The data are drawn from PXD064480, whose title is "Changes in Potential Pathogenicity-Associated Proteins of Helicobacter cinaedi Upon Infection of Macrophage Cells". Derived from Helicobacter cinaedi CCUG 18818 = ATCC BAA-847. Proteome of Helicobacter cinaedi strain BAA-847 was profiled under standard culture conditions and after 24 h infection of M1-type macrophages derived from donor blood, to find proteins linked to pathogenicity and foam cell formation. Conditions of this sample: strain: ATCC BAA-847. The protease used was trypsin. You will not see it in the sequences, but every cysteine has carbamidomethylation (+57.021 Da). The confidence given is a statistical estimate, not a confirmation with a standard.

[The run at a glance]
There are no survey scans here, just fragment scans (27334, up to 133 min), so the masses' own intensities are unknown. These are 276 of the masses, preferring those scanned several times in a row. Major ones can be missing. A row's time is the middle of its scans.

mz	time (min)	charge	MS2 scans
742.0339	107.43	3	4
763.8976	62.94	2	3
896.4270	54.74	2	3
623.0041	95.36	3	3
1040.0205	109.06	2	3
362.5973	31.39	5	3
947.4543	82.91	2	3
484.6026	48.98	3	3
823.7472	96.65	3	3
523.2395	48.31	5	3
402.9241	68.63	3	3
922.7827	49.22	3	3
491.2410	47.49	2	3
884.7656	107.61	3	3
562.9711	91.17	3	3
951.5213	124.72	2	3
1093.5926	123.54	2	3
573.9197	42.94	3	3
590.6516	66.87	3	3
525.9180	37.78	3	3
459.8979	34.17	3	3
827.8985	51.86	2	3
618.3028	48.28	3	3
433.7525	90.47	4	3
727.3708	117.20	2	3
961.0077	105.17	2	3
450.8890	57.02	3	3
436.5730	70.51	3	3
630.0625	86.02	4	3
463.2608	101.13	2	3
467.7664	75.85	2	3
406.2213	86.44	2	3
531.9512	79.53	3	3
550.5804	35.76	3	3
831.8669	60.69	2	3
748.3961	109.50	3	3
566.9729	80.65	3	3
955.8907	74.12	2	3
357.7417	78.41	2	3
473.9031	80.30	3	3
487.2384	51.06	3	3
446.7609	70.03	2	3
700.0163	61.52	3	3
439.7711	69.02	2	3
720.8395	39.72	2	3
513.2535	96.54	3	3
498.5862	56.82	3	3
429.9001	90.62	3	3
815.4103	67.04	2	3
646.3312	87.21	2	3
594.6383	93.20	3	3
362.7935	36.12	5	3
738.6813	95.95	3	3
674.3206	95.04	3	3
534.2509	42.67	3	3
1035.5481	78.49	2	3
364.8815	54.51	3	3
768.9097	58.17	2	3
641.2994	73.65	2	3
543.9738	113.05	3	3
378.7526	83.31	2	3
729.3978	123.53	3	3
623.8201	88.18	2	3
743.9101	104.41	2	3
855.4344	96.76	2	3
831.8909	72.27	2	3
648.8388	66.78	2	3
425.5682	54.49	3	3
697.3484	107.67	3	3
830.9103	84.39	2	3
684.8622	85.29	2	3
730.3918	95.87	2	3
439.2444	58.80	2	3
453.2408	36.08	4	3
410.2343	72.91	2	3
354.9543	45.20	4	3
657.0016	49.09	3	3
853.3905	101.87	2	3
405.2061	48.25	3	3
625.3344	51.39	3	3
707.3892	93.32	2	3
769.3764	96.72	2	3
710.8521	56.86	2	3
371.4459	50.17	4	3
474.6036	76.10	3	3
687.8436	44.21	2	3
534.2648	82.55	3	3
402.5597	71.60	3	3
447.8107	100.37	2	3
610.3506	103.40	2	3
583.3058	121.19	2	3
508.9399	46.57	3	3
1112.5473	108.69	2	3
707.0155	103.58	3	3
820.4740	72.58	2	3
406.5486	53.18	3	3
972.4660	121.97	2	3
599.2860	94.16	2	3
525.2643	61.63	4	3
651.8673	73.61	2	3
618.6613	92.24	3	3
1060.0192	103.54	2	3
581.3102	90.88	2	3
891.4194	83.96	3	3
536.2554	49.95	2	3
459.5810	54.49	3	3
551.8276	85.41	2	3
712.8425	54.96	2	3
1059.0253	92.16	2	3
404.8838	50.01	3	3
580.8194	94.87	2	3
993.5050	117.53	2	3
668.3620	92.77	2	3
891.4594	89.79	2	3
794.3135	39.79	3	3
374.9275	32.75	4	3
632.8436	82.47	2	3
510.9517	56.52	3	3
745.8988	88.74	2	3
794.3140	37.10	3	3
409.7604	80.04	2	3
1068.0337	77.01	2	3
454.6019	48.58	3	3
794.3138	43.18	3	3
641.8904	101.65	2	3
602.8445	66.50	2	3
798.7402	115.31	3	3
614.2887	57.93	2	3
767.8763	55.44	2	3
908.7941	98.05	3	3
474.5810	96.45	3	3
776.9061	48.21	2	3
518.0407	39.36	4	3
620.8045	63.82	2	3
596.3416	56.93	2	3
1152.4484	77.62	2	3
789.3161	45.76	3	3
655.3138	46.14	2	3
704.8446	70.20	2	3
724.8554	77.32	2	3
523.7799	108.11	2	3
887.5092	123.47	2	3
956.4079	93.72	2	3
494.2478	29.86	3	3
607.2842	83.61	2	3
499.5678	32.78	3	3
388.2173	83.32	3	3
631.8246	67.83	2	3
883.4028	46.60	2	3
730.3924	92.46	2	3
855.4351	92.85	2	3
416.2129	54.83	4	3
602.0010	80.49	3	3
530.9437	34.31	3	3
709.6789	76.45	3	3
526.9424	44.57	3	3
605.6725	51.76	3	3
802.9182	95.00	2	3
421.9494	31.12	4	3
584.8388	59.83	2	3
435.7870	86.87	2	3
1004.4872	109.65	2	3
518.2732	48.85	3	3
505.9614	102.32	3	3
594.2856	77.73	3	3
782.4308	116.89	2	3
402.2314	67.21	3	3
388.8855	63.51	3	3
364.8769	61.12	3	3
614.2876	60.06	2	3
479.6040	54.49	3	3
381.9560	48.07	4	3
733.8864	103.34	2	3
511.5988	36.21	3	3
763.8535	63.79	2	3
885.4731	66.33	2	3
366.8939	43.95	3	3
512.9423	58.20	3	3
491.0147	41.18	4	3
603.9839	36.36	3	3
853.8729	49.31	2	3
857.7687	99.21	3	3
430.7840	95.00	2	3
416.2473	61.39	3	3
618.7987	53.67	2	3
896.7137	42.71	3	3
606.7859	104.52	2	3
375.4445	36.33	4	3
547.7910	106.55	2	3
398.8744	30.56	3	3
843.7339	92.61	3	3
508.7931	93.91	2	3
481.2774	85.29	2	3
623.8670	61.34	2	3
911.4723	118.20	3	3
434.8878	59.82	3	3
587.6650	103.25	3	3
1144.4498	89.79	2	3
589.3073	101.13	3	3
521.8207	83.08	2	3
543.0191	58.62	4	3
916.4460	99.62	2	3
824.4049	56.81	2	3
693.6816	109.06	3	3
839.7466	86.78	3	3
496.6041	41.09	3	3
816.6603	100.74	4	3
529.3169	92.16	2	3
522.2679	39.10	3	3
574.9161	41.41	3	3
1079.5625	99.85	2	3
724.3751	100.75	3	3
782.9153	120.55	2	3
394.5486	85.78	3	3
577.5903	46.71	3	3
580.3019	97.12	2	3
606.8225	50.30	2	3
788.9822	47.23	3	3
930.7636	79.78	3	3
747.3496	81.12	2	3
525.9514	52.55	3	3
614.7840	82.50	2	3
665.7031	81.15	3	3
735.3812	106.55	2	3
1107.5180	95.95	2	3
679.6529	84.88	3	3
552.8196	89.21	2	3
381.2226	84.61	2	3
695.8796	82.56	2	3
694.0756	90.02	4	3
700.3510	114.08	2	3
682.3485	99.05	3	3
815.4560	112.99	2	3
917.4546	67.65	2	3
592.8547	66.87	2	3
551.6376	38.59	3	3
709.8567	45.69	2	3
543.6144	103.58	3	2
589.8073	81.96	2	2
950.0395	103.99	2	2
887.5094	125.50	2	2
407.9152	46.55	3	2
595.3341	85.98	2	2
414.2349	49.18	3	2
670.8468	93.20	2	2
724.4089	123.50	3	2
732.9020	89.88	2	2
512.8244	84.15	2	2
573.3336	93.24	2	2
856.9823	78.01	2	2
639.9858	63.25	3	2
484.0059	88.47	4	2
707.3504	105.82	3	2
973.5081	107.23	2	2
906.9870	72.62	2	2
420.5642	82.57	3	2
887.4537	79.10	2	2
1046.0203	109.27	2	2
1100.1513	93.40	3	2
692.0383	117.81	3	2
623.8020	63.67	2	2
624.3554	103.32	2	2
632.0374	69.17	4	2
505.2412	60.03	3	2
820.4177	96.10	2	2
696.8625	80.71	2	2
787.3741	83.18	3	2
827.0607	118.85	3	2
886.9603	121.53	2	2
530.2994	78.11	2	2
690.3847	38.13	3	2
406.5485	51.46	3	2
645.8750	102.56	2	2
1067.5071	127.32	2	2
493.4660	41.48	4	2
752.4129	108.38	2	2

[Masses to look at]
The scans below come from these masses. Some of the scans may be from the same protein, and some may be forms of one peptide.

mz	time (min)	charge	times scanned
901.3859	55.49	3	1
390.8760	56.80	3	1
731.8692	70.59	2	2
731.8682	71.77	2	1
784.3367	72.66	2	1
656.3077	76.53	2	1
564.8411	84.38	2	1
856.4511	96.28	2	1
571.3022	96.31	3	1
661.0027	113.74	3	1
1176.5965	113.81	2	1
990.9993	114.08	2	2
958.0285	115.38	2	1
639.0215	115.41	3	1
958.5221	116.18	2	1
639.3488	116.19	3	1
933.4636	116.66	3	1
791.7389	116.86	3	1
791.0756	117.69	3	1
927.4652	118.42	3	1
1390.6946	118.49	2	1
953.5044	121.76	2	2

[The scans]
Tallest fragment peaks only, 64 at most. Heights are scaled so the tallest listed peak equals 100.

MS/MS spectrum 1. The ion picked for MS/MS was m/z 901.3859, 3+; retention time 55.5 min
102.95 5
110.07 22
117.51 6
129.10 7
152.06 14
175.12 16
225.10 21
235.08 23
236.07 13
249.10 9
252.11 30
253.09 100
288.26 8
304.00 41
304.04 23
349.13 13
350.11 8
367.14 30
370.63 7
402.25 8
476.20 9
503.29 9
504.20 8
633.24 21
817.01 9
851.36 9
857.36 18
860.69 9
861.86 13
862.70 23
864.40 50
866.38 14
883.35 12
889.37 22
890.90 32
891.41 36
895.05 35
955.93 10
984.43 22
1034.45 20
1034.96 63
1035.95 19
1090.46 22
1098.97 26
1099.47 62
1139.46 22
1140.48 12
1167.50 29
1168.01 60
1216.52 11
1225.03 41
Annotated peaks: b2 = 253.09 | y18++ 13C = 1034.96 | y19++ 13C = 1099.47 | y20++ 13C = 1168.01 | y8 = 864.40 | prec-NH3+++ = 895.05 | y15++ = 890.90 | internal HN = 252.11 | b3 = 367.14 | y20++ = 1167.50 | y19++ = 1098.97 | b2-H2O = 235.08 | y19-NH3++ = 1090.46 | immonium H = 110.07 | y10 = 1139.46 | a2 = 225.10 | b5 = 633.24 | y18++ = 1034.45 | y1 = 175.12 | b3-H2O = 349.13 | y5 = 503.29 | b4 = 504.20 | y4 = 402.25 | b3-NH3 = 350.11
Putative peptide: DHNHETGEGREWICDSCNTGLGR selected as M+2
P(correct): 0.90

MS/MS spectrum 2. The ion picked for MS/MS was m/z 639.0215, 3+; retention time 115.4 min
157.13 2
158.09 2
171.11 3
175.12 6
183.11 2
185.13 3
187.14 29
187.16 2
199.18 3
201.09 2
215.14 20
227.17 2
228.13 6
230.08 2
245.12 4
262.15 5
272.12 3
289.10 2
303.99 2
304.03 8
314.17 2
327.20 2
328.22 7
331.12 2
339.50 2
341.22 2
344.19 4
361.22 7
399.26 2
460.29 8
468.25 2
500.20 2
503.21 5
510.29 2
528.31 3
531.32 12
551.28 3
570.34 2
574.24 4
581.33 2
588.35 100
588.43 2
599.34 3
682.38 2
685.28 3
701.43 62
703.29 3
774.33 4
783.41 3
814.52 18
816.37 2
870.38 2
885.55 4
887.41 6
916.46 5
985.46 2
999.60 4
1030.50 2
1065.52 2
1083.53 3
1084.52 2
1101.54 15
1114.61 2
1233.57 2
Annotated peaks: y6 = 588.35 | y7 = 701.43 | a2 = 187.14 | b2 = 215.14 | y8 = 814.52 | b11 = 1101.54 | y5 = 531.32 | y4 = 460.29 | y3 = 361.22 | b3 = 328.22 | y1 = 175.12 | internal GAV = 228.13 | y2 = 262.15 | b9 = 916.46 | y3-NH3 = 344.19 | y10 = 999.60 | y2-NH3 = 245.12 | y9 = 885.55 | b6 = 599.34 | internal LL-CO = 199.18 | b11-H2O = 1083.53 | internal LA = 185.13 | internal IG = 171.11 | internal AEA = 272.12 | b5 = 528.31 | b8-H2O = 783.41 | internal AE = 201.09 | b6-H2O = 581.33 | b11-NH3 = 1084.52 | y1-NH3 = 158.09 | b7-H2O = 682.38 | y6-H2O = 570.34 | b4 = 399.26 | internal DN = 230.08 | internal LA-CO = 157.13 | b10 = 1030.50 | internal IGAV = 341.22 | internal LAE = 314.17 | internal LL = 227.17 | internal GAVV = 327.20 | b5-H2O = 510.29 | internal TDN = 331.12 | y11 = 1114.61
Putative peptide: TLLAEATTDNALIGAVVSR
P(correct): 0.99

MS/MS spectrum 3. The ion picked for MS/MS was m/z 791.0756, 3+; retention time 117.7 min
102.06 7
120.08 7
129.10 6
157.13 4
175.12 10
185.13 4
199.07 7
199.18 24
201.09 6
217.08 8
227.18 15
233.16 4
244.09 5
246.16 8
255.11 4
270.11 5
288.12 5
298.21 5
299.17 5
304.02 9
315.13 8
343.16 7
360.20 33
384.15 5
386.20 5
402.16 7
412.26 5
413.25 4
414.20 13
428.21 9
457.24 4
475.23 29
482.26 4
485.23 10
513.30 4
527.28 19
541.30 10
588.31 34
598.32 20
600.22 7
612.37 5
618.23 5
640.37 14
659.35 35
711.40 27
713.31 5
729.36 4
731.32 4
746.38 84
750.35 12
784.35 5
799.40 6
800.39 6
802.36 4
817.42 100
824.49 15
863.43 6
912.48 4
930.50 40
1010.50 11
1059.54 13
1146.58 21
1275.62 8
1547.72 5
Annotated peaks: y8 = 817.42 | y7 = 746.38 | y9 = 930.50 | y6 = 659.35 | y5 = 588.31 | y3 = 360.20 | y4 = 475.23 | b8 = 711.40 | a2 = 199.18 | y11 = 1146.58 | b2 = 227.18 | b9 = 824.49 | b7 = 640.37 | y10 = 1059.54 | internal ALDN = 414.20 | b6 = 541.30 | y1 = 175.12 | internal ADGA = 315.13 | y12 = 1275.62 | internal ES = 217.08 | y2 = 246.16 | internal LDN = 343.16 | immonium E = 102.06 | internal ES-H2O = 199.07 | y8-H2O = 799.40 | internal AE = 201.09 | y8-NH3 = 800.39 | internal ADG = 244.09 | internal SAE-H2O = 270.11 | a7 = 612.37 | y16 = 1547.72 | internal GAVA = 299.17 | b3 = 298.21 | internal SAE = 288.12 | a6 = 513.30 | internal IA-CO = 157.13 | y9-H2O = 912.48 | internal IA = 185.13 | y7-NH3 = 729.36 | y9-NH3++ = 457.24
Putative peptide: IIADGAVAIGGSAESEIASALDNAR
P(correct): 0.99

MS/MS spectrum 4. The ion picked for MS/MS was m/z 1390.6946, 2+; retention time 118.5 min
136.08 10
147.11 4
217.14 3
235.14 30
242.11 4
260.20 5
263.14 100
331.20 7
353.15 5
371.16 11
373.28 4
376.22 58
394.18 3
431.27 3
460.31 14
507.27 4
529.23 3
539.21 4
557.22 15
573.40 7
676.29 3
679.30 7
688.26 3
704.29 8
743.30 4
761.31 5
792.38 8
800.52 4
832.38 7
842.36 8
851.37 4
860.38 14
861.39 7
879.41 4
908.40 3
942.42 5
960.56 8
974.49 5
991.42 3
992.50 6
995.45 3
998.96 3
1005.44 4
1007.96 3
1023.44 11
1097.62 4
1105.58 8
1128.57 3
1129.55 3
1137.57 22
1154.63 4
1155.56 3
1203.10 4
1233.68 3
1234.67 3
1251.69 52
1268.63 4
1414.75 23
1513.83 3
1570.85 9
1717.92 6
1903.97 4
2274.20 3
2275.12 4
Annotated peaks: b2 = 263.14 | b3 = 376.22 | y11 = 1251.69 | a2 = 235.14 | y12 = 1414.75 | y21++ = 1137.57 | internal PGSEGE = 557.22 | y4 = 460.31 | internal PGSE = 371.16 | immonium Y = 136.08 | y14 = 1570.85 | y8 = 960.56 | y5 = 573.40 | internal PGHCNI = 679.30 | y15 = 1717.92 | y2 = 260.20 | y9 = 1097.62 | y1 = 147.11 | internal PGS = 242.11 | y7 = 800.52 | y17 = 1903.97 | y10 = 1154.63 | b4 = 507.27 | y3 = 373.28 | y11-H2O = 1233.68 | y13 = 1513.83 | y11-NH3 = 1234.67 | y21-H2O++ = 1128.57
Putative peptide: YVIMPGSEGEFGVYPGHCNILSLLK
P(correct): 0.99

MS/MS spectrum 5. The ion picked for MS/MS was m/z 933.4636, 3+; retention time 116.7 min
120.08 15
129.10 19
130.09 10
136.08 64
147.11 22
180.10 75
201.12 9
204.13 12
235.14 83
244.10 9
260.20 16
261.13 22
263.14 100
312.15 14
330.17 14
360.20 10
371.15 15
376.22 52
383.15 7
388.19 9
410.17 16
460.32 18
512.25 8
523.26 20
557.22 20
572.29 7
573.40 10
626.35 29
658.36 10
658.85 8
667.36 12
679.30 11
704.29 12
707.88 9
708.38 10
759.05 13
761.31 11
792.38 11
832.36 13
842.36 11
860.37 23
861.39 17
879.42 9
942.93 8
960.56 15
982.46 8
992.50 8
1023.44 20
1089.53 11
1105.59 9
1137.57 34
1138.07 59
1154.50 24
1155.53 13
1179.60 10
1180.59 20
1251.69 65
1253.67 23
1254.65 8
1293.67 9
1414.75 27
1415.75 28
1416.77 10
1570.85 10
Annotated peaks: b2 = 263.14 | a2 = 235.14 | y11 = 1251.69 | immonium Y = 136.08 | y21++ 13C = 1138.07 | b3 = 376.22 | y21++ = 1137.57 | y11++ = 626.35 | y12 13C = 1415.75 | y12 = 1414.75 | y1 = 147.11 | internal IM[Oxidation] = 261.13 | b4 = 523.26 | internal PGSEGE = 557.22 | y1-H2O = 129.10 | y4 = 460.32 | y2 = 260.20 | internal PGSE = 371.15 | y8 = 960.56 | immonium F = 120.08 | internal PGHCNI = 679.30 | internal VIM[Oxidation] = 360.20 | y12++ 13C = 708.38 | y5 = 573.40 | y1-NH3 = 130.09 | internal LS = 201.12 | y12++ = 707.88
Putative peptide: YVIM[Oxidation]PGSEGEFGVYPGHCNILSLLK selected as M+2
P(correct): 0.90

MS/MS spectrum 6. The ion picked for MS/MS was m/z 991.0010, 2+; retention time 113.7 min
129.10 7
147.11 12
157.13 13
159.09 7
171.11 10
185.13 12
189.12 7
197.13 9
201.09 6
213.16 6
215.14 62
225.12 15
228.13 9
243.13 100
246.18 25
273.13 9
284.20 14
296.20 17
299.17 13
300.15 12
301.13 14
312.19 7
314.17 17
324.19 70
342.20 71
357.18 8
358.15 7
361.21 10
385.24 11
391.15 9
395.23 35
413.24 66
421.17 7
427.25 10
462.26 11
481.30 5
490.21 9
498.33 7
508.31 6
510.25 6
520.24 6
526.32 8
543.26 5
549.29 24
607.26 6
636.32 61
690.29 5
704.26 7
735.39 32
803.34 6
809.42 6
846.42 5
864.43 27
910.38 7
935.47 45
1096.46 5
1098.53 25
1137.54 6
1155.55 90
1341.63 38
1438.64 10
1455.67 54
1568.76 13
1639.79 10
Annotated peaks: b2 = 243.13 | y11 = 1155.55 | b3 = 342.20 | b3-H2O = 324.19 | b4 = 413.24 | a2 = 215.14 | y6 = 636.32 | y13 = 1455.67 | y9 = 935.47 | y12 = 1341.63 | b4-H2O = 395.23 | y7 = 735.39 | y8 = 864.43 | y2 = 246.18 | y10 = 1098.53 | y5 = 549.29 | b2-H2O = 225.12 | internal LVA = 284.20 | internal NW = 301.13 | y14 = 1568.76 | internal AIN = 299.17 | internal AI-CO = 157.13 | internal AI = 185.13 | internal AEV = 300.15 | y1 = 147.11 | a4 = 385.24 | y15 = 1639.79 | internal VA = 171.11 | y13-NH3 = 1438.64 | y3 = 361.21 | internal IN = 228.13 | internal SSTD = 391.15 | internal NW-CO = 273.13 | b5 = 526.32 | immonium W = 159.09 | a5 = 498.33 | y1-H2O = 129.10 | internal GYAE = 421.17 | internal AE = 201.09 | internal LV = 213.16 | b5-H2O = 508.31 | y11-H2O = 1137.54 | b7-NH3 = 809.42 | y8-H2O = 846.42
Putative peptide: ELVAINWGYAEVSSTDVK
P(correct): 0.99

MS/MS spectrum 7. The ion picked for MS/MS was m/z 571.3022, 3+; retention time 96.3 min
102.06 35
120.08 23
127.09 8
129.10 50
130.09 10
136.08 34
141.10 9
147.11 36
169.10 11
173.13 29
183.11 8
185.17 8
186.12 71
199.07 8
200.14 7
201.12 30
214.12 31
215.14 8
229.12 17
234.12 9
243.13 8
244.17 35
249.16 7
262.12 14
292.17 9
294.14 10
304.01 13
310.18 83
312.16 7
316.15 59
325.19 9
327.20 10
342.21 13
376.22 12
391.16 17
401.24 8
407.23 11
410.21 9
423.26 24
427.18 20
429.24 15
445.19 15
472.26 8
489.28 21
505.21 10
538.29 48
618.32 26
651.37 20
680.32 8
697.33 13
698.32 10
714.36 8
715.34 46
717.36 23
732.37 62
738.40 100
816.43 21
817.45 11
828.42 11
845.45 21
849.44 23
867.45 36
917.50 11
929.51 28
Annotated peaks: y6 = 738.40 | y2 = 310.18 | b6 = 732.37 | internal SID = 316.15 | y1-H2O = 129.10 | y4 = 538.29 | b6-NH3 = 715.34 | y7 = 867.45 | y1 = 147.11 | immonium E = 102.06 | immonium Y = 136.08 | internal SI = 201.12 | internal SI-CO = 173.13 | b5 = 618.32 | y3 = 423.26 | y7-H2O = 849.44 | immonium F = 120.08 | b7 = 845.45 | b4 = 489.28 | y5 = 651.37 | internal ID = 229.12 | internal NFE = 391.16 | internal ESID = 445.19 | internal SIDI = 429.24 | internal NF = 262.12 | b3 = 342.21 | internal NFEN = 505.21 | y1-NH3 = 130.09 | b3-NH3 = 325.19 | internal NF-CO = 234.12 | y2-H2O = 292.17 | b4-NH3 = 472.26 | internal LE = 243.13 | internal SI-H2O = 183.11 | b6-H2O = 714.36 | internal LE-CO = 215.14
Putative peptide: KVNFENLESIDIYK
P(correct): 0.99
Likely also present: NVIVYFYPK, charge 2, m/z 571.82; its peaks: b2 = 214.12 | y2 = 244.17 | b3 = 327.20 | y3 = 407.23 | y5 = 717.36 | y6 = 816.43 | y7 = 929.51

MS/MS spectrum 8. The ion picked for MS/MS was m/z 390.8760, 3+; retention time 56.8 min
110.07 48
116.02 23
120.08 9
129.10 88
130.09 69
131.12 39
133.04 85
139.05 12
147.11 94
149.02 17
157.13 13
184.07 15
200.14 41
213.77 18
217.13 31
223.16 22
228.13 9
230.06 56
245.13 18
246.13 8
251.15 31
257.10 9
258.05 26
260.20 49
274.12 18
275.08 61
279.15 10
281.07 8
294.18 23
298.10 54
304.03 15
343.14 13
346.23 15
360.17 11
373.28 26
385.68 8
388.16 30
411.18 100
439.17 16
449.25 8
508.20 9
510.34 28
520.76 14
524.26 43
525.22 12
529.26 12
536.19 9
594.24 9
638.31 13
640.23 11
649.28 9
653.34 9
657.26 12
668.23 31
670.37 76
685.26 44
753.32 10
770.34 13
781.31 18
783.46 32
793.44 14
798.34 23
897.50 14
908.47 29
Annotated peaks: internal ICH = 411.18 | y1 = 147.11 | y1-H2O = 129.10 | immonium C(cam) = 133.04 | y5 = 670.37 | y1-NH3 = 130.09 | y2 = 260.20 | immonium H = 110.07 | internal ICHI = 524.26 | y6 = 783.46 | b3 = 388.16 | y4 = 510.34 | y3 = 373.28 | b6 = 798.34 | b6-NH3 = 781.31 | b2 = 274.12 | y8-NH3++ = 520.76 | y7 = 897.50 | a6 = 770.34 | internal NICH = 525.22 | y8++ = 529.26 | a3 = 360.17 | y5-NH3 = 653.34 | a2 = 246.13 | y7++ = 449.25
Putative peptide: ICNICHILK
P(correct): 0.99

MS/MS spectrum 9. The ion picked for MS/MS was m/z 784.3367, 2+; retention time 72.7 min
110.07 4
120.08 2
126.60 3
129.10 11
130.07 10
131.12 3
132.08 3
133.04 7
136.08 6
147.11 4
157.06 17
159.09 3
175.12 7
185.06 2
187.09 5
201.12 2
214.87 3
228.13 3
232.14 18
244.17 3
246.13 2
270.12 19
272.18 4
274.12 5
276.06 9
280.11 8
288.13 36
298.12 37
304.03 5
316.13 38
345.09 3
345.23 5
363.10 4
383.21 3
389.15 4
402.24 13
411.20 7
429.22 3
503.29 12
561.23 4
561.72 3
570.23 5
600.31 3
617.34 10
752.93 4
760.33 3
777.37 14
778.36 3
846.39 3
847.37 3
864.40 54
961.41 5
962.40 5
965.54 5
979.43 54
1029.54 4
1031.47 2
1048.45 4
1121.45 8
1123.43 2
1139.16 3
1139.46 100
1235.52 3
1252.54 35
Annotated peaks: y10 = 1139.46 | y8 = 864.40 | y9 = 979.43 | b2 = 316.13 | b2-H2O = 298.12 | a2 = 288.13 | y11 = 1252.54 | y2 = 232.14 | y7 = 777.37 | y4 = 402.24 | y5 = 503.29 | y6 = 617.34 | internal CD = 276.06 | y10-H2O = 1121.45 | y1 = 175.12 | immonium C(cam) = 133.04 | b3-H2O = 411.20 | internal IC = 274.12 | y3 = 345.23 | y9-NH3 = 962.40 | y10++ = 570.23 | internal ICD = 389.15 | internal CDS = 363.10 | y10-H2O++ = 561.23 | immonium W = 159.09 | y8-NH3 = 847.37 | y11-NH3 = 1235.52 | y6-NH3 = 600.31 | y8-H2O = 846.39 | internal CDS-H2O = 345.09 | y10-NH3++ = 561.72 | internal GLG = 228.13 | b3 = 429.22 | internal IC-CO = 246.13
Putative peptide: EWICDSCNTGLGR
P(correct): 0.99

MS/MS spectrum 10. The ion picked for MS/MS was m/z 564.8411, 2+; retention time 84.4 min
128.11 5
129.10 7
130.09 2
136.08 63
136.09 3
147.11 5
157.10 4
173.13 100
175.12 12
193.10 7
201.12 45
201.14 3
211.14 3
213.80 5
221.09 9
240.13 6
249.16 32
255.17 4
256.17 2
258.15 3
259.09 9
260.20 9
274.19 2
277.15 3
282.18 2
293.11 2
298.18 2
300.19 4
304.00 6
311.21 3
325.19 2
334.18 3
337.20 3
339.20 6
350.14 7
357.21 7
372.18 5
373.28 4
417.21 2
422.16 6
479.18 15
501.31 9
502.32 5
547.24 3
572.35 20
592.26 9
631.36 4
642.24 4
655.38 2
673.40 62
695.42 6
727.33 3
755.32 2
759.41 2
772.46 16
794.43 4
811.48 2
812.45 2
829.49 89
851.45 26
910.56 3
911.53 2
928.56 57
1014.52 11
Annotated peaks: a2 = 173.13 | y8 = 829.49 | y6 = 673.40 | y9 = 928.56 | b2 = 201.12 | y5 = 572.35 | y7 = 772.46 | y1 = 175.12 | y4 = 501.31 | internal VG-CO = 129.10 | b4 = 357.21 | internal GVT-H2O = 240.13 | b4-H2O = 339.20 | internal VG = 157.10 | b3 = 300.19 | internal GVT = 258.15 | y6++ = 337.20 | y8-H2O = 811.48 | b3-H2O = 282.18 | internal VGV = 256.17 | y2 = 274.19 | y9-NH3 = 911.53 | y8-NH3 = 812.45
Putative peptide: SIVGVTANLVR
P(correct): 0.99

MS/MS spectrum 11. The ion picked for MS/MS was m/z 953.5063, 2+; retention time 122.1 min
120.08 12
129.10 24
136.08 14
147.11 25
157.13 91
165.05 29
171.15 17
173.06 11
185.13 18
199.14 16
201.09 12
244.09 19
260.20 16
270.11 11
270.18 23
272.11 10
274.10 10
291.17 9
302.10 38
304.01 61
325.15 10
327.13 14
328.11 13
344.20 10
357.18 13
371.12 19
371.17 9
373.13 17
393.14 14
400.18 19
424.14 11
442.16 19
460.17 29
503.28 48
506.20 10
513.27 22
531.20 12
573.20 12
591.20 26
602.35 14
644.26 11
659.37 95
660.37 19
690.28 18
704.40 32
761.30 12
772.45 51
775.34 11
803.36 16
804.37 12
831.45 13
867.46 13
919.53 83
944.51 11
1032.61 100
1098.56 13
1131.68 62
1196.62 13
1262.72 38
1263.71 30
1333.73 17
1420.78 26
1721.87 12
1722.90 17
Annotated peaks: y9 = 1032.61 | y6 = 659.37 | a2 = 157.13 | y8 = 919.53 | y10 = 1131.68 | y7 = 772.45 | y4 = 503.28 | y11 = 1262.72 | internal N[Deamidated]GE = 302.10 | y13 = 1420.78 | y1 = 147.11 | y1-H2O = 129.10 | internal IGV = 270.18 | internal NE = 244.09 | internal GVNE = 400.18 | b2 = 185.13 | y2 = 260.20 | y5 = 602.35 | b4 = 357.18 | y16 = 1721.87 | immonium F = 120.08 | prec-H2O++ = 944.51 | internal N[Deamidated]G = 173.06 | internal MVL = 344.20
Putative peptide: AIN[Deamidated]GESAMVLFIGVNEIK
P(correct): 0.98

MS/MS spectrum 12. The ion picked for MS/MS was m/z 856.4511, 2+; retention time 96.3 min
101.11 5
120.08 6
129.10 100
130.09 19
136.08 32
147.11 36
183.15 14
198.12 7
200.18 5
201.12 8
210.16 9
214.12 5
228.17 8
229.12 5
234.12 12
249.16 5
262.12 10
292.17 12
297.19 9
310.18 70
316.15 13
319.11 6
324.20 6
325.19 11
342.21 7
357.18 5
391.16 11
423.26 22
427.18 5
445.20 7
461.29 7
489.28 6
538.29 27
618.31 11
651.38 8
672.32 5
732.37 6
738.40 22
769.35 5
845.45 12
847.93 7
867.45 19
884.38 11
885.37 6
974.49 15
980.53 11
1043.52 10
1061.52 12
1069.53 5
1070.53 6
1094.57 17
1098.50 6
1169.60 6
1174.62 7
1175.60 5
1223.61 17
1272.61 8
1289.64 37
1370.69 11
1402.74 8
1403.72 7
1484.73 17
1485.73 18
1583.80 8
Same neutral mass as scan 7, in a different charge state and at about the same time. Shared peaks include scan 7's b7, y1, y2, y3, y4, y5, y6 and y7.
Annotated peaks: y1-H2O = 129.10 | y2 = 310.18 | b11 = 1289.64 | y1 = 147.11 | immonium Y = 136.08 | y4 = 538.29 | y3 = 423.26 | y6 = 738.40 | y7 = 867.45 | y1-NH3 = 130.09 | y12 13C = 1485.73 | y12 = 1484.73 | y10 = 1223.61 | y9 = 1094.57 | b8 = 974.49 | internal SID = 316.15 | b7 = 845.45 | y2-H2O = 292.17 | b9 = 1061.52 | internal NF-CO = 234.12 | y11 = 1370.69 | b3-NH3 = 325.19 | y8 = 980.53 | internal NFE = 391.16 | internal NF = 262.12 | b9-H2O = 1043.52 | b2-H2O = 210.16 | b12 = 1402.74 | y13 = 1583.80 | internal SI = 201.12 | b11-NH3 = 1272.61 | b2 = 228.17 | y5 = 651.38 | internal ESID = 445.20 | b3 = 342.21 | b10 = 1174.62 | prec-NH3++ = 847.93 | a4 = 461.29 | b6 = 732.37 | immonium F = 120.08 | b3-H2O = 324.20 | b4 = 489.28 | internal ID = 229.12 | a2 = 200.18 | a1 = 101.11 | internal VN = 214.12 | internal ENL = 357.18
Putative peptide: KVNFENLESIDIYK
P(correct): 0.99

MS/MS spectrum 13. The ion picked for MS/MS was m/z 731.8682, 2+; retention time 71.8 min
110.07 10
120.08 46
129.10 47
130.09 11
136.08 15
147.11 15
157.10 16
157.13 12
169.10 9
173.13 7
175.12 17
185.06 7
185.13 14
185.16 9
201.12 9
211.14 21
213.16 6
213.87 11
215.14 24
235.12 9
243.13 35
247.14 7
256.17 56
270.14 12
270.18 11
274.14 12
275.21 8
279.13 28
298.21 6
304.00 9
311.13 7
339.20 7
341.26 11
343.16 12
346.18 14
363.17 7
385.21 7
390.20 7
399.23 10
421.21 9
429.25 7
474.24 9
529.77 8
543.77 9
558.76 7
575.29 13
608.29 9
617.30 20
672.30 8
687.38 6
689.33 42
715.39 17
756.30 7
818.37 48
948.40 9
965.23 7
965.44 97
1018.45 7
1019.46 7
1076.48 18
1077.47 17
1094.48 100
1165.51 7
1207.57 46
Annotated peaks: y9 = 1094.48 | y8 = 965.44 | b3 = 256.17 | y7 = 818.37 | a2 = 129.10 | y10 = 1207.57 | immonium F = 120.08 | y6 = 689.33 | internal IE = 243.13 | internal IE-CO = 215.14 | y9-H2O = 1076.48 | y9-NH3 = 1077.47 | y1 = 175.12 | b2 = 157.10 | y3 = 346.18 | y5 = 575.29 | internal GVI = 270.18 | internal GVIE = 399.23 | internal VI-CO = 185.16 | y4 = 474.24 | y6-NH3 = 672.30 | internal VI = 213.16
Putative peptide: VGVIEFENTQGNR
P(correct): 0.99

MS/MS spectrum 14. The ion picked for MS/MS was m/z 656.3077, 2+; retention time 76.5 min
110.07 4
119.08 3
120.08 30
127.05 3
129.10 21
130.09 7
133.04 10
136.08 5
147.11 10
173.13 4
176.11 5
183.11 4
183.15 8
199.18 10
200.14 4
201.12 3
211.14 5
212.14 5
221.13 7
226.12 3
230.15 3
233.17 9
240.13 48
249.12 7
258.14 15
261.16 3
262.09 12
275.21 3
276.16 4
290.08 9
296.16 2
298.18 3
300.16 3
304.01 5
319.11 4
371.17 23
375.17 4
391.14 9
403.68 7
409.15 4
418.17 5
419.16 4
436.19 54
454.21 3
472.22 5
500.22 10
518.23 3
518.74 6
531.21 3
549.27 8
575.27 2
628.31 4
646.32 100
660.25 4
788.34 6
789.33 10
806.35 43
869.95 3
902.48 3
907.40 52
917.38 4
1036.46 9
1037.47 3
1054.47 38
Annotated peaks: y5 = 646.32 | y3 = 436.19 | y7 = 907.40 | b3-H2O = 240.13 | y6 = 806.35 | y8 = 1054.47 | immonium F = 120.08 | internal CPI = 371.17 | y1-H2O = 129.10 | b3 = 258.14 | internal TC = 262.09 | internal PICE = 500.22 | immonium C(cam) = 133.04 | y1 = 147.11 | y6-NH3 = 789.33 | internal IF-CO = 233.17 | b9 = 1036.46 | internal CE = 290.08 | internal FTC-H2O = 391.14 | internal PI-CO = 183.15 | y4 = 549.27 | internal FT-CO = 221.13 | y6++ = 403.68 | internal FT = 249.12 | y1-NH3 = 130.09 | y8-H2O++ = 518.74 | y6-H2O = 788.34 | y3-H2O = 418.17 | internal TCPI = 472.22 | internal PI = 211.14 | internal SI-CO = 173.13 | y5-H2O = 628.31 | y3-NH3 = 419.16 | internal SI-H2O = 183.11 | internal FTC = 409.15 | y2 = 276.16 | internal CPIC = 531.21 | internal SI = 201.12 | internal IF = 261.16 | b2-H2O = 127.05 | y7++ = 454.21 | a3 = 230.15 | y9-H2O++ = 575.27
Putative peptide: GSIFTCPICEK
P(correct): 0.99

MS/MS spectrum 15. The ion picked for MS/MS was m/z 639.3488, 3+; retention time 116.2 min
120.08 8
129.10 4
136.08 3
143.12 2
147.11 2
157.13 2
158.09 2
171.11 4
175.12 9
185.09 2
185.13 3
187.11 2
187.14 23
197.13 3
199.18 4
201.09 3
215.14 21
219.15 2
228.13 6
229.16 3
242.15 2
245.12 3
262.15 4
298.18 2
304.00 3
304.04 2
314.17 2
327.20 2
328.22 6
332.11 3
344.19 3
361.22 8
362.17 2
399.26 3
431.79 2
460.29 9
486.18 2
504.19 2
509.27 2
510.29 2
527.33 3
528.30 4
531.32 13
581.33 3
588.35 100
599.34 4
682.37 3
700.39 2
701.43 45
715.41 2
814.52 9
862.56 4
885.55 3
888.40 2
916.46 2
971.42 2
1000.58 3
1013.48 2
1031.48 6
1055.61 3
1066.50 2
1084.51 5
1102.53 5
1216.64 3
Relative to scan 2, this peptide measures about 0.98 Da heavier. Recurring here: that scan's y2, y3, y4, y5, y6, y7, y8 and y9. Moved by the same mass: scan 2's b10 to 1031.48, b11 to 1102.53, y10 to 1000.58.
Annotated peaks: y6 = 588.35 | y7 = 701.43 | a2 = 187.14 | b2 = 215.14 | y5 = 531.32 | y4 = 460.29 | y8 = 814.52 | y1 = 175.12 | y3 = 361.22 | b10 = 1031.48 | internal GAV = 228.13 | b3 = 328.22 | b11 = 1102.53 | b11-H2O = 1084.51 | y2 = 262.15 | b5 = 528.30 | b6 = 599.34 | internal IG = 171.11 | internal LA = 185.13 | y3-NH3 = 344.19 | b7-H2O = 682.37 | b4 = 399.26 | y2-NH3 = 245.12 | y12 = 1216.64 | b6-H2O = 581.33 | y9 = 885.55 | y10 = 1000.58 | internal TDN[Deamidated] = 332.11 | internal AE = 201.09 | b2-H2O = 197.13 | b5-H2O = 510.29 | b10-H2O = 1013.48 | internal LA-CO = 157.13 | internal IG-CO = 143.12 | y1-NH3 = 158.09 | internal VS = 187.11 | internal LAE = 314.17 | internal GAVV = 327.20 | b9 = 916.46 | internal IGA = 242.15 | b7 = 700.39
Putative peptide: TLLAEATTDN[Deamidated]ALIGAVVSR
P(correct): 0.99

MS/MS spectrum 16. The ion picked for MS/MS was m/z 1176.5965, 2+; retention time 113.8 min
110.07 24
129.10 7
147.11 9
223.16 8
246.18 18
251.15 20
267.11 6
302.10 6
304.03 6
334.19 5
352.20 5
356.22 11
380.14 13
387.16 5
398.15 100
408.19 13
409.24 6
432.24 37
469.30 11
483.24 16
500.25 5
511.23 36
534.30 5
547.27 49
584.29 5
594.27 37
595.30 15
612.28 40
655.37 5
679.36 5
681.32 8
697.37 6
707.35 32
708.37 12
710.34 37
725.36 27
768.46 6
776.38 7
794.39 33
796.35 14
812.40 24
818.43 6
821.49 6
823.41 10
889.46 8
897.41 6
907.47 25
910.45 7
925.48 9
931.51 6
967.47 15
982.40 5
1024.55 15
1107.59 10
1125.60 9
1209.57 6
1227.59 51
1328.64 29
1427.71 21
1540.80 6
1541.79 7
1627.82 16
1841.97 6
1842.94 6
Annotated peaks: b3 = 398.15 | y11 = 1227.59 | y5 = 547.27 | b5 = 612.28 | y4 = 432.24 | b5-H2O = 594.27 | y6 = 710.34 | b4 = 511.23 | b7-H2O = 794.39 | b6-H2O = 707.35 | y12 = 1328.64 | b6 = 725.36 | b8-H2O = 907.47 | immonium H = 110.07 | b7 = 812.40 | y13 = 1427.71 | internal HL = 251.15 | y2 = 246.18 | a4 = 483.24 | y15 = 1627.82 | y9 = 967.47 | b9 = 1024.55 | b3-H2O = 380.14 | y7 = 823.41 | b10-H2O = 1107.59 | y1 = 147.11 | b8 = 925.48 | b10 = 1125.60 | internal PYGSIY = 681.32 | internal HL-CO = 223.16 | y8 = 910.45 | y14 13C = 1541.79 | y1-H2O = 129.10 | y11-H2O = 1209.57 | internal N[Deamidated]GE = 302.10 | y14 = 1540.80 | internal EH = 267.11 | a6 = 697.37 | a5 = 584.29 | internal HLT = 352.20 | internal HLT-H2O = 334.19
Putative peptide: MEHLTLSIVTPYGSIYN[Deamidated]GEVK
P(correct): 0.99

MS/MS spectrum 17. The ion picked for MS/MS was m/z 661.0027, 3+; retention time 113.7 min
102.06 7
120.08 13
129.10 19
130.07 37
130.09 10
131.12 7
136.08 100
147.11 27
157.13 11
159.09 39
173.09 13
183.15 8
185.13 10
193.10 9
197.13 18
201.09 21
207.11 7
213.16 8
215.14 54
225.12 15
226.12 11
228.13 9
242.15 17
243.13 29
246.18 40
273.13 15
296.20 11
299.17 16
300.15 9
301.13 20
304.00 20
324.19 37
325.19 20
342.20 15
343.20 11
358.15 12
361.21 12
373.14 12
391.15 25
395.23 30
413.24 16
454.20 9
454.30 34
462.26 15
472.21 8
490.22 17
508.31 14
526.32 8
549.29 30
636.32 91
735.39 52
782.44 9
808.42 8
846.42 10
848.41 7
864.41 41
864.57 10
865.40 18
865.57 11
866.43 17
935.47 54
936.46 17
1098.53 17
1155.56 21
The same neutral mass as scan 6, at another charge and at about the same time. Shared peaks include that scan's y2, y3, y5, y6, y7, y9, y10 and y11.
Annotated peaks: immonium Y = 136.08 | y6 = 636.32 | y9 = 935.47 | a2 = 215.14 | y7 = 735.39 | y2 = 246.18 | immonium W = 159.09 | b3-H2O = 324.19 | b4-H2O = 395.23 | y5 = 549.29 | b2 = 243.13 | y1 = 147.11 | internal SSTD = 391.15 | y11 = 1155.56 | internal AE = 201.09 | internal NW = 301.13 | y1-H2O = 129.10 | b8-NH3 = 866.43 | y10 = 1098.53 | internal AIN = 299.17 | b4 = 413.24 | b2-H2O = 225.12 | internal NW-CO = 273.13 | b3 = 342.20 | b5-H2O = 508.31 | internal AE-CO = 173.09 | y3 = 361.21 | internal NWG = 358.15 | internal AI-CO = 157.13 | y3-H2O = 343.20 | y1-NH3 = 130.09 | internal AI = 185.13 | y8-H2O = 846.42 | internal AEV = 300.15 | internal IN = 228.13 | b5 = 526.32 | b7-H2O = 808.42 | internal LV = 213.16 | a1 = 102.06
Putative peptide: ELVAINWGYAEVSSTDVK
P(correct): 0.99

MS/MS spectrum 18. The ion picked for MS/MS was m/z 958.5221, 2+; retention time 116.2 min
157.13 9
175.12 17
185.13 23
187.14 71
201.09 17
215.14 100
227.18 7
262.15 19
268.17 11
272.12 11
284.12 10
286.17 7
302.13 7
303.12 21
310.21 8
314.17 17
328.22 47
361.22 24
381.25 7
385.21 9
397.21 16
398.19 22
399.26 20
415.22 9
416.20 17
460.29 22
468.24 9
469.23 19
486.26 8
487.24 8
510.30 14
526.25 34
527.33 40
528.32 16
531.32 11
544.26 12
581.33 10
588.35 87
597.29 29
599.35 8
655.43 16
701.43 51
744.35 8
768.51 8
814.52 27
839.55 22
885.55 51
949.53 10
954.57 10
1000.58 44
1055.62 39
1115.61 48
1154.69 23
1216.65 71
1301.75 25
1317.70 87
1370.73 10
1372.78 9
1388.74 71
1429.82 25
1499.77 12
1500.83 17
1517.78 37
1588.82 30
The same neutral mass as scan 15, in a different charge state and at about the same time. Recurring here: scan 15's y4, y5, y6, y7, y8, y9, y10 and y12.
Annotated peaks: b2 = 215.14 | y6 = 588.35 | y13 = 1317.70 | y12 = 1216.65 | a2 = 187.14 | y14 = 1388.74 | y7 = 701.43 | y9 = 885.55 | y11 = 1115.61 | b3 = 328.22 | y10 = 1000.58 | y15 = 1517.78 | y16 = 1588.82 | y8 = 814.52 | y3 = 361.22 | internal LA = 185.13 | y4 = 460.29 | b4 = 399.26 | y2 = 262.15 | internal LAE = 314.17 | internal AE = 201.09 | y1 = 175.12 | b5-H2O = 510.30 | y15-H2O = 1499.77 | internal AEA = 272.12 | internal VVS-H2O = 268.17 | y5 = 531.32 | internal EAT-H2O = 284.12 | b6-H2O = 581.33 | y14-H2O = 1370.73 | internal LA-CO = 157.13 | b3-H2O = 310.21 | b4-H2O = 381.25 | internal LL = 227.18 | internal EAT = 302.13 | internal VVS = 286.17
Putative peptide: TLLAEATTDN[Deamidated]ALIGAVVSR
P(correct): 0.99

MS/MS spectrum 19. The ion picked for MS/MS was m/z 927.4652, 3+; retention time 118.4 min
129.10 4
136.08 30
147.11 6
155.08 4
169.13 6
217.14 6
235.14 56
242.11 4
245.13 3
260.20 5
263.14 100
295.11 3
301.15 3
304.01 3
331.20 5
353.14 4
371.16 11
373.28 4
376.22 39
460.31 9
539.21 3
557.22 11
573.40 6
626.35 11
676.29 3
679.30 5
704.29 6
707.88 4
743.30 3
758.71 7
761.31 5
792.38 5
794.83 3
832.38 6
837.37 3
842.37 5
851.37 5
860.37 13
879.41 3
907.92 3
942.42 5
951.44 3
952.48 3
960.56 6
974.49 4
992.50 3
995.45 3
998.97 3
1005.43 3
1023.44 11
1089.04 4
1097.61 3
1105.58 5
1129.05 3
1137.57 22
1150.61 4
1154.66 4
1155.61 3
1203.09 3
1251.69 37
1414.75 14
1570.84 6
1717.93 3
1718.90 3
Same neutral mass as scan 4, in a different charge state and at about the same time. Recurring here: that scan's y4, y5, y8, y9, y11, y12, y14 and y21++.
Annotated peaks: b2 = 263.14 | a2 = 235.14 | b3 = 376.22 | y11 = 1251.69 | immonium Y = 136.08 | y21++ = 1137.57 | y12 = 1414.75 | internal PGSE = 371.16 | y11++ = 626.35 | internal PGSEGE = 557.22 | y4 = 460.31 | y8 = 960.56 | y1 = 147.11 | y5 = 573.40 | y14 = 1570.84 | y2 = 260.20 | internal PGHCNI = 679.30 | internal PGS = 242.11 | y1-H2O = 129.10 | y12++ = 707.88 | internal PG = 155.08 | y3 = 373.28 | y20++ = 1089.04 | y21-NH3++ = 1129.05 | y22++ = 1203.09 | y9 = 1097.61 | b2-H2O = 245.13
Putative peptide: YVIMPGSEGEFGVYPGHCNILSLLK
P(correct): 0.99

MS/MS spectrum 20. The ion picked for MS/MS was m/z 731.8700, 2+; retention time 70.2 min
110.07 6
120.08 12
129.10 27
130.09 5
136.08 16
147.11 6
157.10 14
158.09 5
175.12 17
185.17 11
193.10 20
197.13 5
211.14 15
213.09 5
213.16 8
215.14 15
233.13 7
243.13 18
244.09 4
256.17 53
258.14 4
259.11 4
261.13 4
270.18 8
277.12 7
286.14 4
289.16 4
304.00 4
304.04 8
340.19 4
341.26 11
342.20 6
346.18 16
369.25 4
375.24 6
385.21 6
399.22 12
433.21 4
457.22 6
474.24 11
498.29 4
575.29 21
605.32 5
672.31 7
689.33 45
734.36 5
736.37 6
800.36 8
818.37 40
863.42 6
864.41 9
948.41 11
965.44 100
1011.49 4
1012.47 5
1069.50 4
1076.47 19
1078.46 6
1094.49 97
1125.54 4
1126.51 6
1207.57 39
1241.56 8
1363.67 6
Same precursor as scan 13, but 2 min earlier. Recurring here: that scan's y3, y4, y5, y6, y7, y8, y9 and y10.
Annotated peaks: y8 = 965.44 | y9 = 1094.49 | b3 = 256.17 | y6 = 689.33 | y7 = 818.37 | y10 = 1207.57 | a2 = 129.10 | y5 = 575.29 | y9-H2O = 1076.47 | internal IE = 243.13 | y1 = 175.12 | y3 = 346.18 | internal IE-CO = 215.14 | b2 = 157.10 | internal GVIE = 399.22 | immonium F = 120.08 | a4 = 341.26 | y8-NH3 = 948.41 | internal VI-CO = 185.17 | y4 = 474.24 | internal GVI = 270.18 | internal VI = 213.16 | y6-NH3 = 672.31 | internal EF = 277.12 | y12 = 1363.67 | y4-NH3 = 457.22 | internal VIE = 342.20 | y1-NH3 = 158.09 | b4 = 369.25 | internal EF-H2O = 259.11 | y2 = 289.16 | internal EN = 244.09 | b5 = 498.29
Putative peptide: VGVIEFENTQGNR
P(correct): 0.99

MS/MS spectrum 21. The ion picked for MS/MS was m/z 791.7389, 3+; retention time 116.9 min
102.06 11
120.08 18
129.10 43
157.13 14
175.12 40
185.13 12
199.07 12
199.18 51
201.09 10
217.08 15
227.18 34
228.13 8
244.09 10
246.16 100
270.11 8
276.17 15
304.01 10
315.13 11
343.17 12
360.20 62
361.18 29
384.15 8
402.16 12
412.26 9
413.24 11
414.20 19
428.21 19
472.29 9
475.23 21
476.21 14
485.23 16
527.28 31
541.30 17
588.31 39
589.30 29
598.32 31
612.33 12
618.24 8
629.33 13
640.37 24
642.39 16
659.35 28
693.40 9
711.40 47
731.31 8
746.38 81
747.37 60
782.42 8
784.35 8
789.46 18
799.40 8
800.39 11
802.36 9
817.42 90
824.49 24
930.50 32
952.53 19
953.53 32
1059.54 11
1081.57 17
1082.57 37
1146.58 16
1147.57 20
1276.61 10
Annotated peaks: y2 = 246.16 | y8 = 817.42 | y7 = 746.38 | y3 = 360.20 | a2 = 199.18 | b8 = 711.40 | y1 = 175.12 | y5 = 588.31 | b2 = 227.18 | y9 = 930.50 | y6 = 659.35 | b7 = 640.37 | b9 = 824.49 | y4 = 475.23 | internal ALDN = 414.20 | b6 = 541.30 | y11 = 1146.58 | internal ES = 217.08 | internal IA-CO = 157.13 | internal ES-H2O = 199.07 | internal IA = 185.13 | internal ADGA = 315.13 | immonium E = 102.06 | y8-NH3 = 800.39 | b4 = 413.24 | y10 = 1059.54 | internal ADG = 244.09 | internal AE = 201.09 | b8-H2O = 693.40 | y8-H2O = 799.40 | internal GAV = 228.13
Putative peptide: IIADGAVAIGGSAESEIASALDNAR selected as M+2
P(correct): 0.90

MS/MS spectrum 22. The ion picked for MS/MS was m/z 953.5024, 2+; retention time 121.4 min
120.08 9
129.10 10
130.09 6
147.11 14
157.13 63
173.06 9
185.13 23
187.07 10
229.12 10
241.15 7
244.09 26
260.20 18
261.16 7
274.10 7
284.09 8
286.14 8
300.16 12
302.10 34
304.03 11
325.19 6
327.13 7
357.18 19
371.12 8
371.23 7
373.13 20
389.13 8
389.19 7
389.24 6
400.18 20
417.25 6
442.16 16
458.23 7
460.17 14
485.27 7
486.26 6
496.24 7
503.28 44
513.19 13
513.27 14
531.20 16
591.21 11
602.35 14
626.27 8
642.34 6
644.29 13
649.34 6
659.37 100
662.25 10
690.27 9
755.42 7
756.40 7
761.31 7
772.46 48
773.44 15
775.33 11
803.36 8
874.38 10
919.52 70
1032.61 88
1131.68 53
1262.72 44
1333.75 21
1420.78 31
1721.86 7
The same precursor as scan 11. The peaks in common include that scan's y5, y6, y7, y8, y9, y10, y11 and y13.
Annotated peaks: y6 = 659.37 | y9 = 1032.61 | y8 = 919.52 | a2 = 157.13 | y10 = 1131.68 | y7 = 772.46 | y4 = 503.28 | y11 = 1262.72 | internal N[Deamidated]GE = 302.10 | y13 = 1420.78 | internal NE = 244.09 | b2 = 185.13 | y12 = 1333.75 | internal GVNE = 400.18 | b4 = 357.18 | y2 = 260.20 | y5 = 602.35 | y1 = 147.11 | b7 = 644.29 | b3 = 300.16 | b8 = 775.33 | y1-H2O = 129.10 | internal GE = 187.07 | internal IN[Deamidated] = 229.12 | internal N[Deamidated]G = 173.06 | immonium F = 120.08 | internal N[Deamidated]GES = 389.13 | internal N[Deamidated]GE-H2O = 284.09 | internal IN[Deamidated]G = 286.14 | y3-H2O = 371.23 | internal GES = 274.10 | y4-H2O = 485.27 | internal LF = 261.16 | internal SAMV = 389.19 | internal FIGV = 417.25 | y4-NH3 = 486.26 | y6-NH3 = 642.34 | y1-NH3 = 130.09
Putative peptide: AIN[Deamidated]GESAMVLFIGVNEIK
P(correct): 0.99

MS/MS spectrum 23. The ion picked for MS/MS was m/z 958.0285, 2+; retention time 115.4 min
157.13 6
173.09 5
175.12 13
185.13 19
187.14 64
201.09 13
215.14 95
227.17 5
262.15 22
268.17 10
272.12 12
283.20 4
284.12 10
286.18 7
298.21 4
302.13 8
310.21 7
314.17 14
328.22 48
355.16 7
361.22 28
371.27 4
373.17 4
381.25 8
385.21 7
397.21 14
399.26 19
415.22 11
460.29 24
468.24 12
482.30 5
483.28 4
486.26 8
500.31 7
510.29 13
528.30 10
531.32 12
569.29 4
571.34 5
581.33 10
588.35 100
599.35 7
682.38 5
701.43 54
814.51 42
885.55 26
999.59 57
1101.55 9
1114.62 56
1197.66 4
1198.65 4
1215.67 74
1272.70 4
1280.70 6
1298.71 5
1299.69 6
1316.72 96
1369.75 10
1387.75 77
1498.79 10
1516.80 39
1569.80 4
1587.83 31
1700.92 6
Same neutral mass as scan 2, at another charge and at about the same time. Recurring here: scan 2's y4, y5, y6, y7, y8, y9, y10 and y11.
Annotated peaks: y6 = 588.35 | y13 = 1316.72 | b2 = 215.14 | y14 = 1387.75 | y12 = 1215.67 | a2 = 187.14 | y10 = 999.59 | y11 = 1114.62 | y7 = 701.43 | b3 = 328.22 | y8 = 814.51 | y15 = 1516.80 | y16 = 1587.83 | y3 = 361.22 | y9 = 885.55 | y4 = 460.29 | y2 = 262.15 | b4 = 399.26 | internal LA = 185.13 | internal LAE = 314.17 | internal AE = 201.09 | y1 = 175.12 | b5-H2O = 510.29 | y5 = 531.32 | internal AEA = 272.12 | b6-H2O = 581.33 | internal VVS-H2O = 268.17 | b5 = 528.30 | y14-H2O = 1369.75 | y15-H2O = 1498.79 | internal EAT-H2O = 284.12 | b11 = 1101.55 | internal EAT = 302.13 | b4-H2O = 381.25 | b3-H2O = 310.21 | internal VVS = 286.18 | a5 = 500.31 | y17 = 1700.92 | internal LA-CO = 157.13 | y13-NH3 = 1299.69 | internal LL = 227.17 | y13-H2O = 1298.71 | internal AT = 173.09 | b7-H2O = 682.38 | y12-NH3 = 1198.65 | y12-H2O = 1197.66 | internal LLA = 298.21 | a4 = 371.27 | internal AEAT = 373.17
Putative peptide: TLLAEATTDNALIGAVVSR
P(correct): 0.99

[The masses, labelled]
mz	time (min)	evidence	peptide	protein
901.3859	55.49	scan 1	DHNHETGEGREWICDSCNTGLGR selected as M+2	Recombination endonuclease VII (A0AAI8MQW9)
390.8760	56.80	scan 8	ICNICHILK	Recombination endonuclease VII (A0AAI8MQW9)
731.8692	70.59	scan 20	VGVIEFENTQGNR	atpC
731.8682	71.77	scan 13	VGVIEFENTQGNR	atpC
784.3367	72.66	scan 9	EWICDSCNTGLGR	Recombination endonuclease VII (A0AAI8MQW9)
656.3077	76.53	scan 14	GSIFTCPICEK	Recombination endonuclease VII (A0AAI8MQW9)
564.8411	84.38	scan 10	SIVGVTANLVR	Recombination endonuclease VII (A0AAI8MQW9)
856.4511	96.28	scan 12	KVNFENLESIDIYK	Recombination endonuclease VII (A0AAI8MQW9)
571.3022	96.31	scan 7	KVNFENLESIDIYK	Recombination endonuclease VII (A0AAI8MQW9)
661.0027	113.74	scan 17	ELVAINWGYAEVSSTDVK	atpC
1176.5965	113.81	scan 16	MEHLTLSIVTPYGSIYN[Deamidated]GEVK	atpC
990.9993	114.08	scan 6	ELVAINWGYAEVSSTDVK	atpC
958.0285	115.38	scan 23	TLLAEATTDNALIGAVVSR	atpC
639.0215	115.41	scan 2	TLLAEATTDNALIGAVVSR	atpC
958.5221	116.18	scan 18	TLLAEATTDN[Deamidated]ALIGAVVSR	atpC
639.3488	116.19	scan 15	TLLAEATTDN[Deamidated]ALIGAVVSR	atpC
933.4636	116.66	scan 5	YVIM[Oxidation]PGSEGEFGVYPGHCNILSLLK selected as M+2	atpC
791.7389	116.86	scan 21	IIADGAVAIGGSAESEIASALDNAR selected as M+2	atpC
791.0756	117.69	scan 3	IIADGAVAIGGSAESEIASALDNAR	atpC
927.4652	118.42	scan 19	YVIMPGSEGEFGVYPGHCNILSLLK	atpC
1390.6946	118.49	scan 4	YVIMPGSEGEFGVYPGHCNILSLLK	atpC
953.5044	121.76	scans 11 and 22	AIN[Deamidated]GESAMVLFIGVNEIK	Recombination endonuclease VII (A0AAI8MQW9)

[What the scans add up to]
- Scans 1, 7, 8, 9, 10, 11, 12, 14 and 22: 7 peptides of Recombination endonuclease VII (HCBAA847_2197, A0AAI8MQW9). These scans cover residues 28-59, 68-76, 126-136 and 138-171 of its 191 residues.
- Scans 2, 3, 4, 5, 6, 13, 15, 16, 17, 18, 19, 20, 21 and 23: 6 peptides of ATP synthase epsilon chain (atpC, A0AAI8QHB2). These scans cover residues 1-121 of its 130 residues.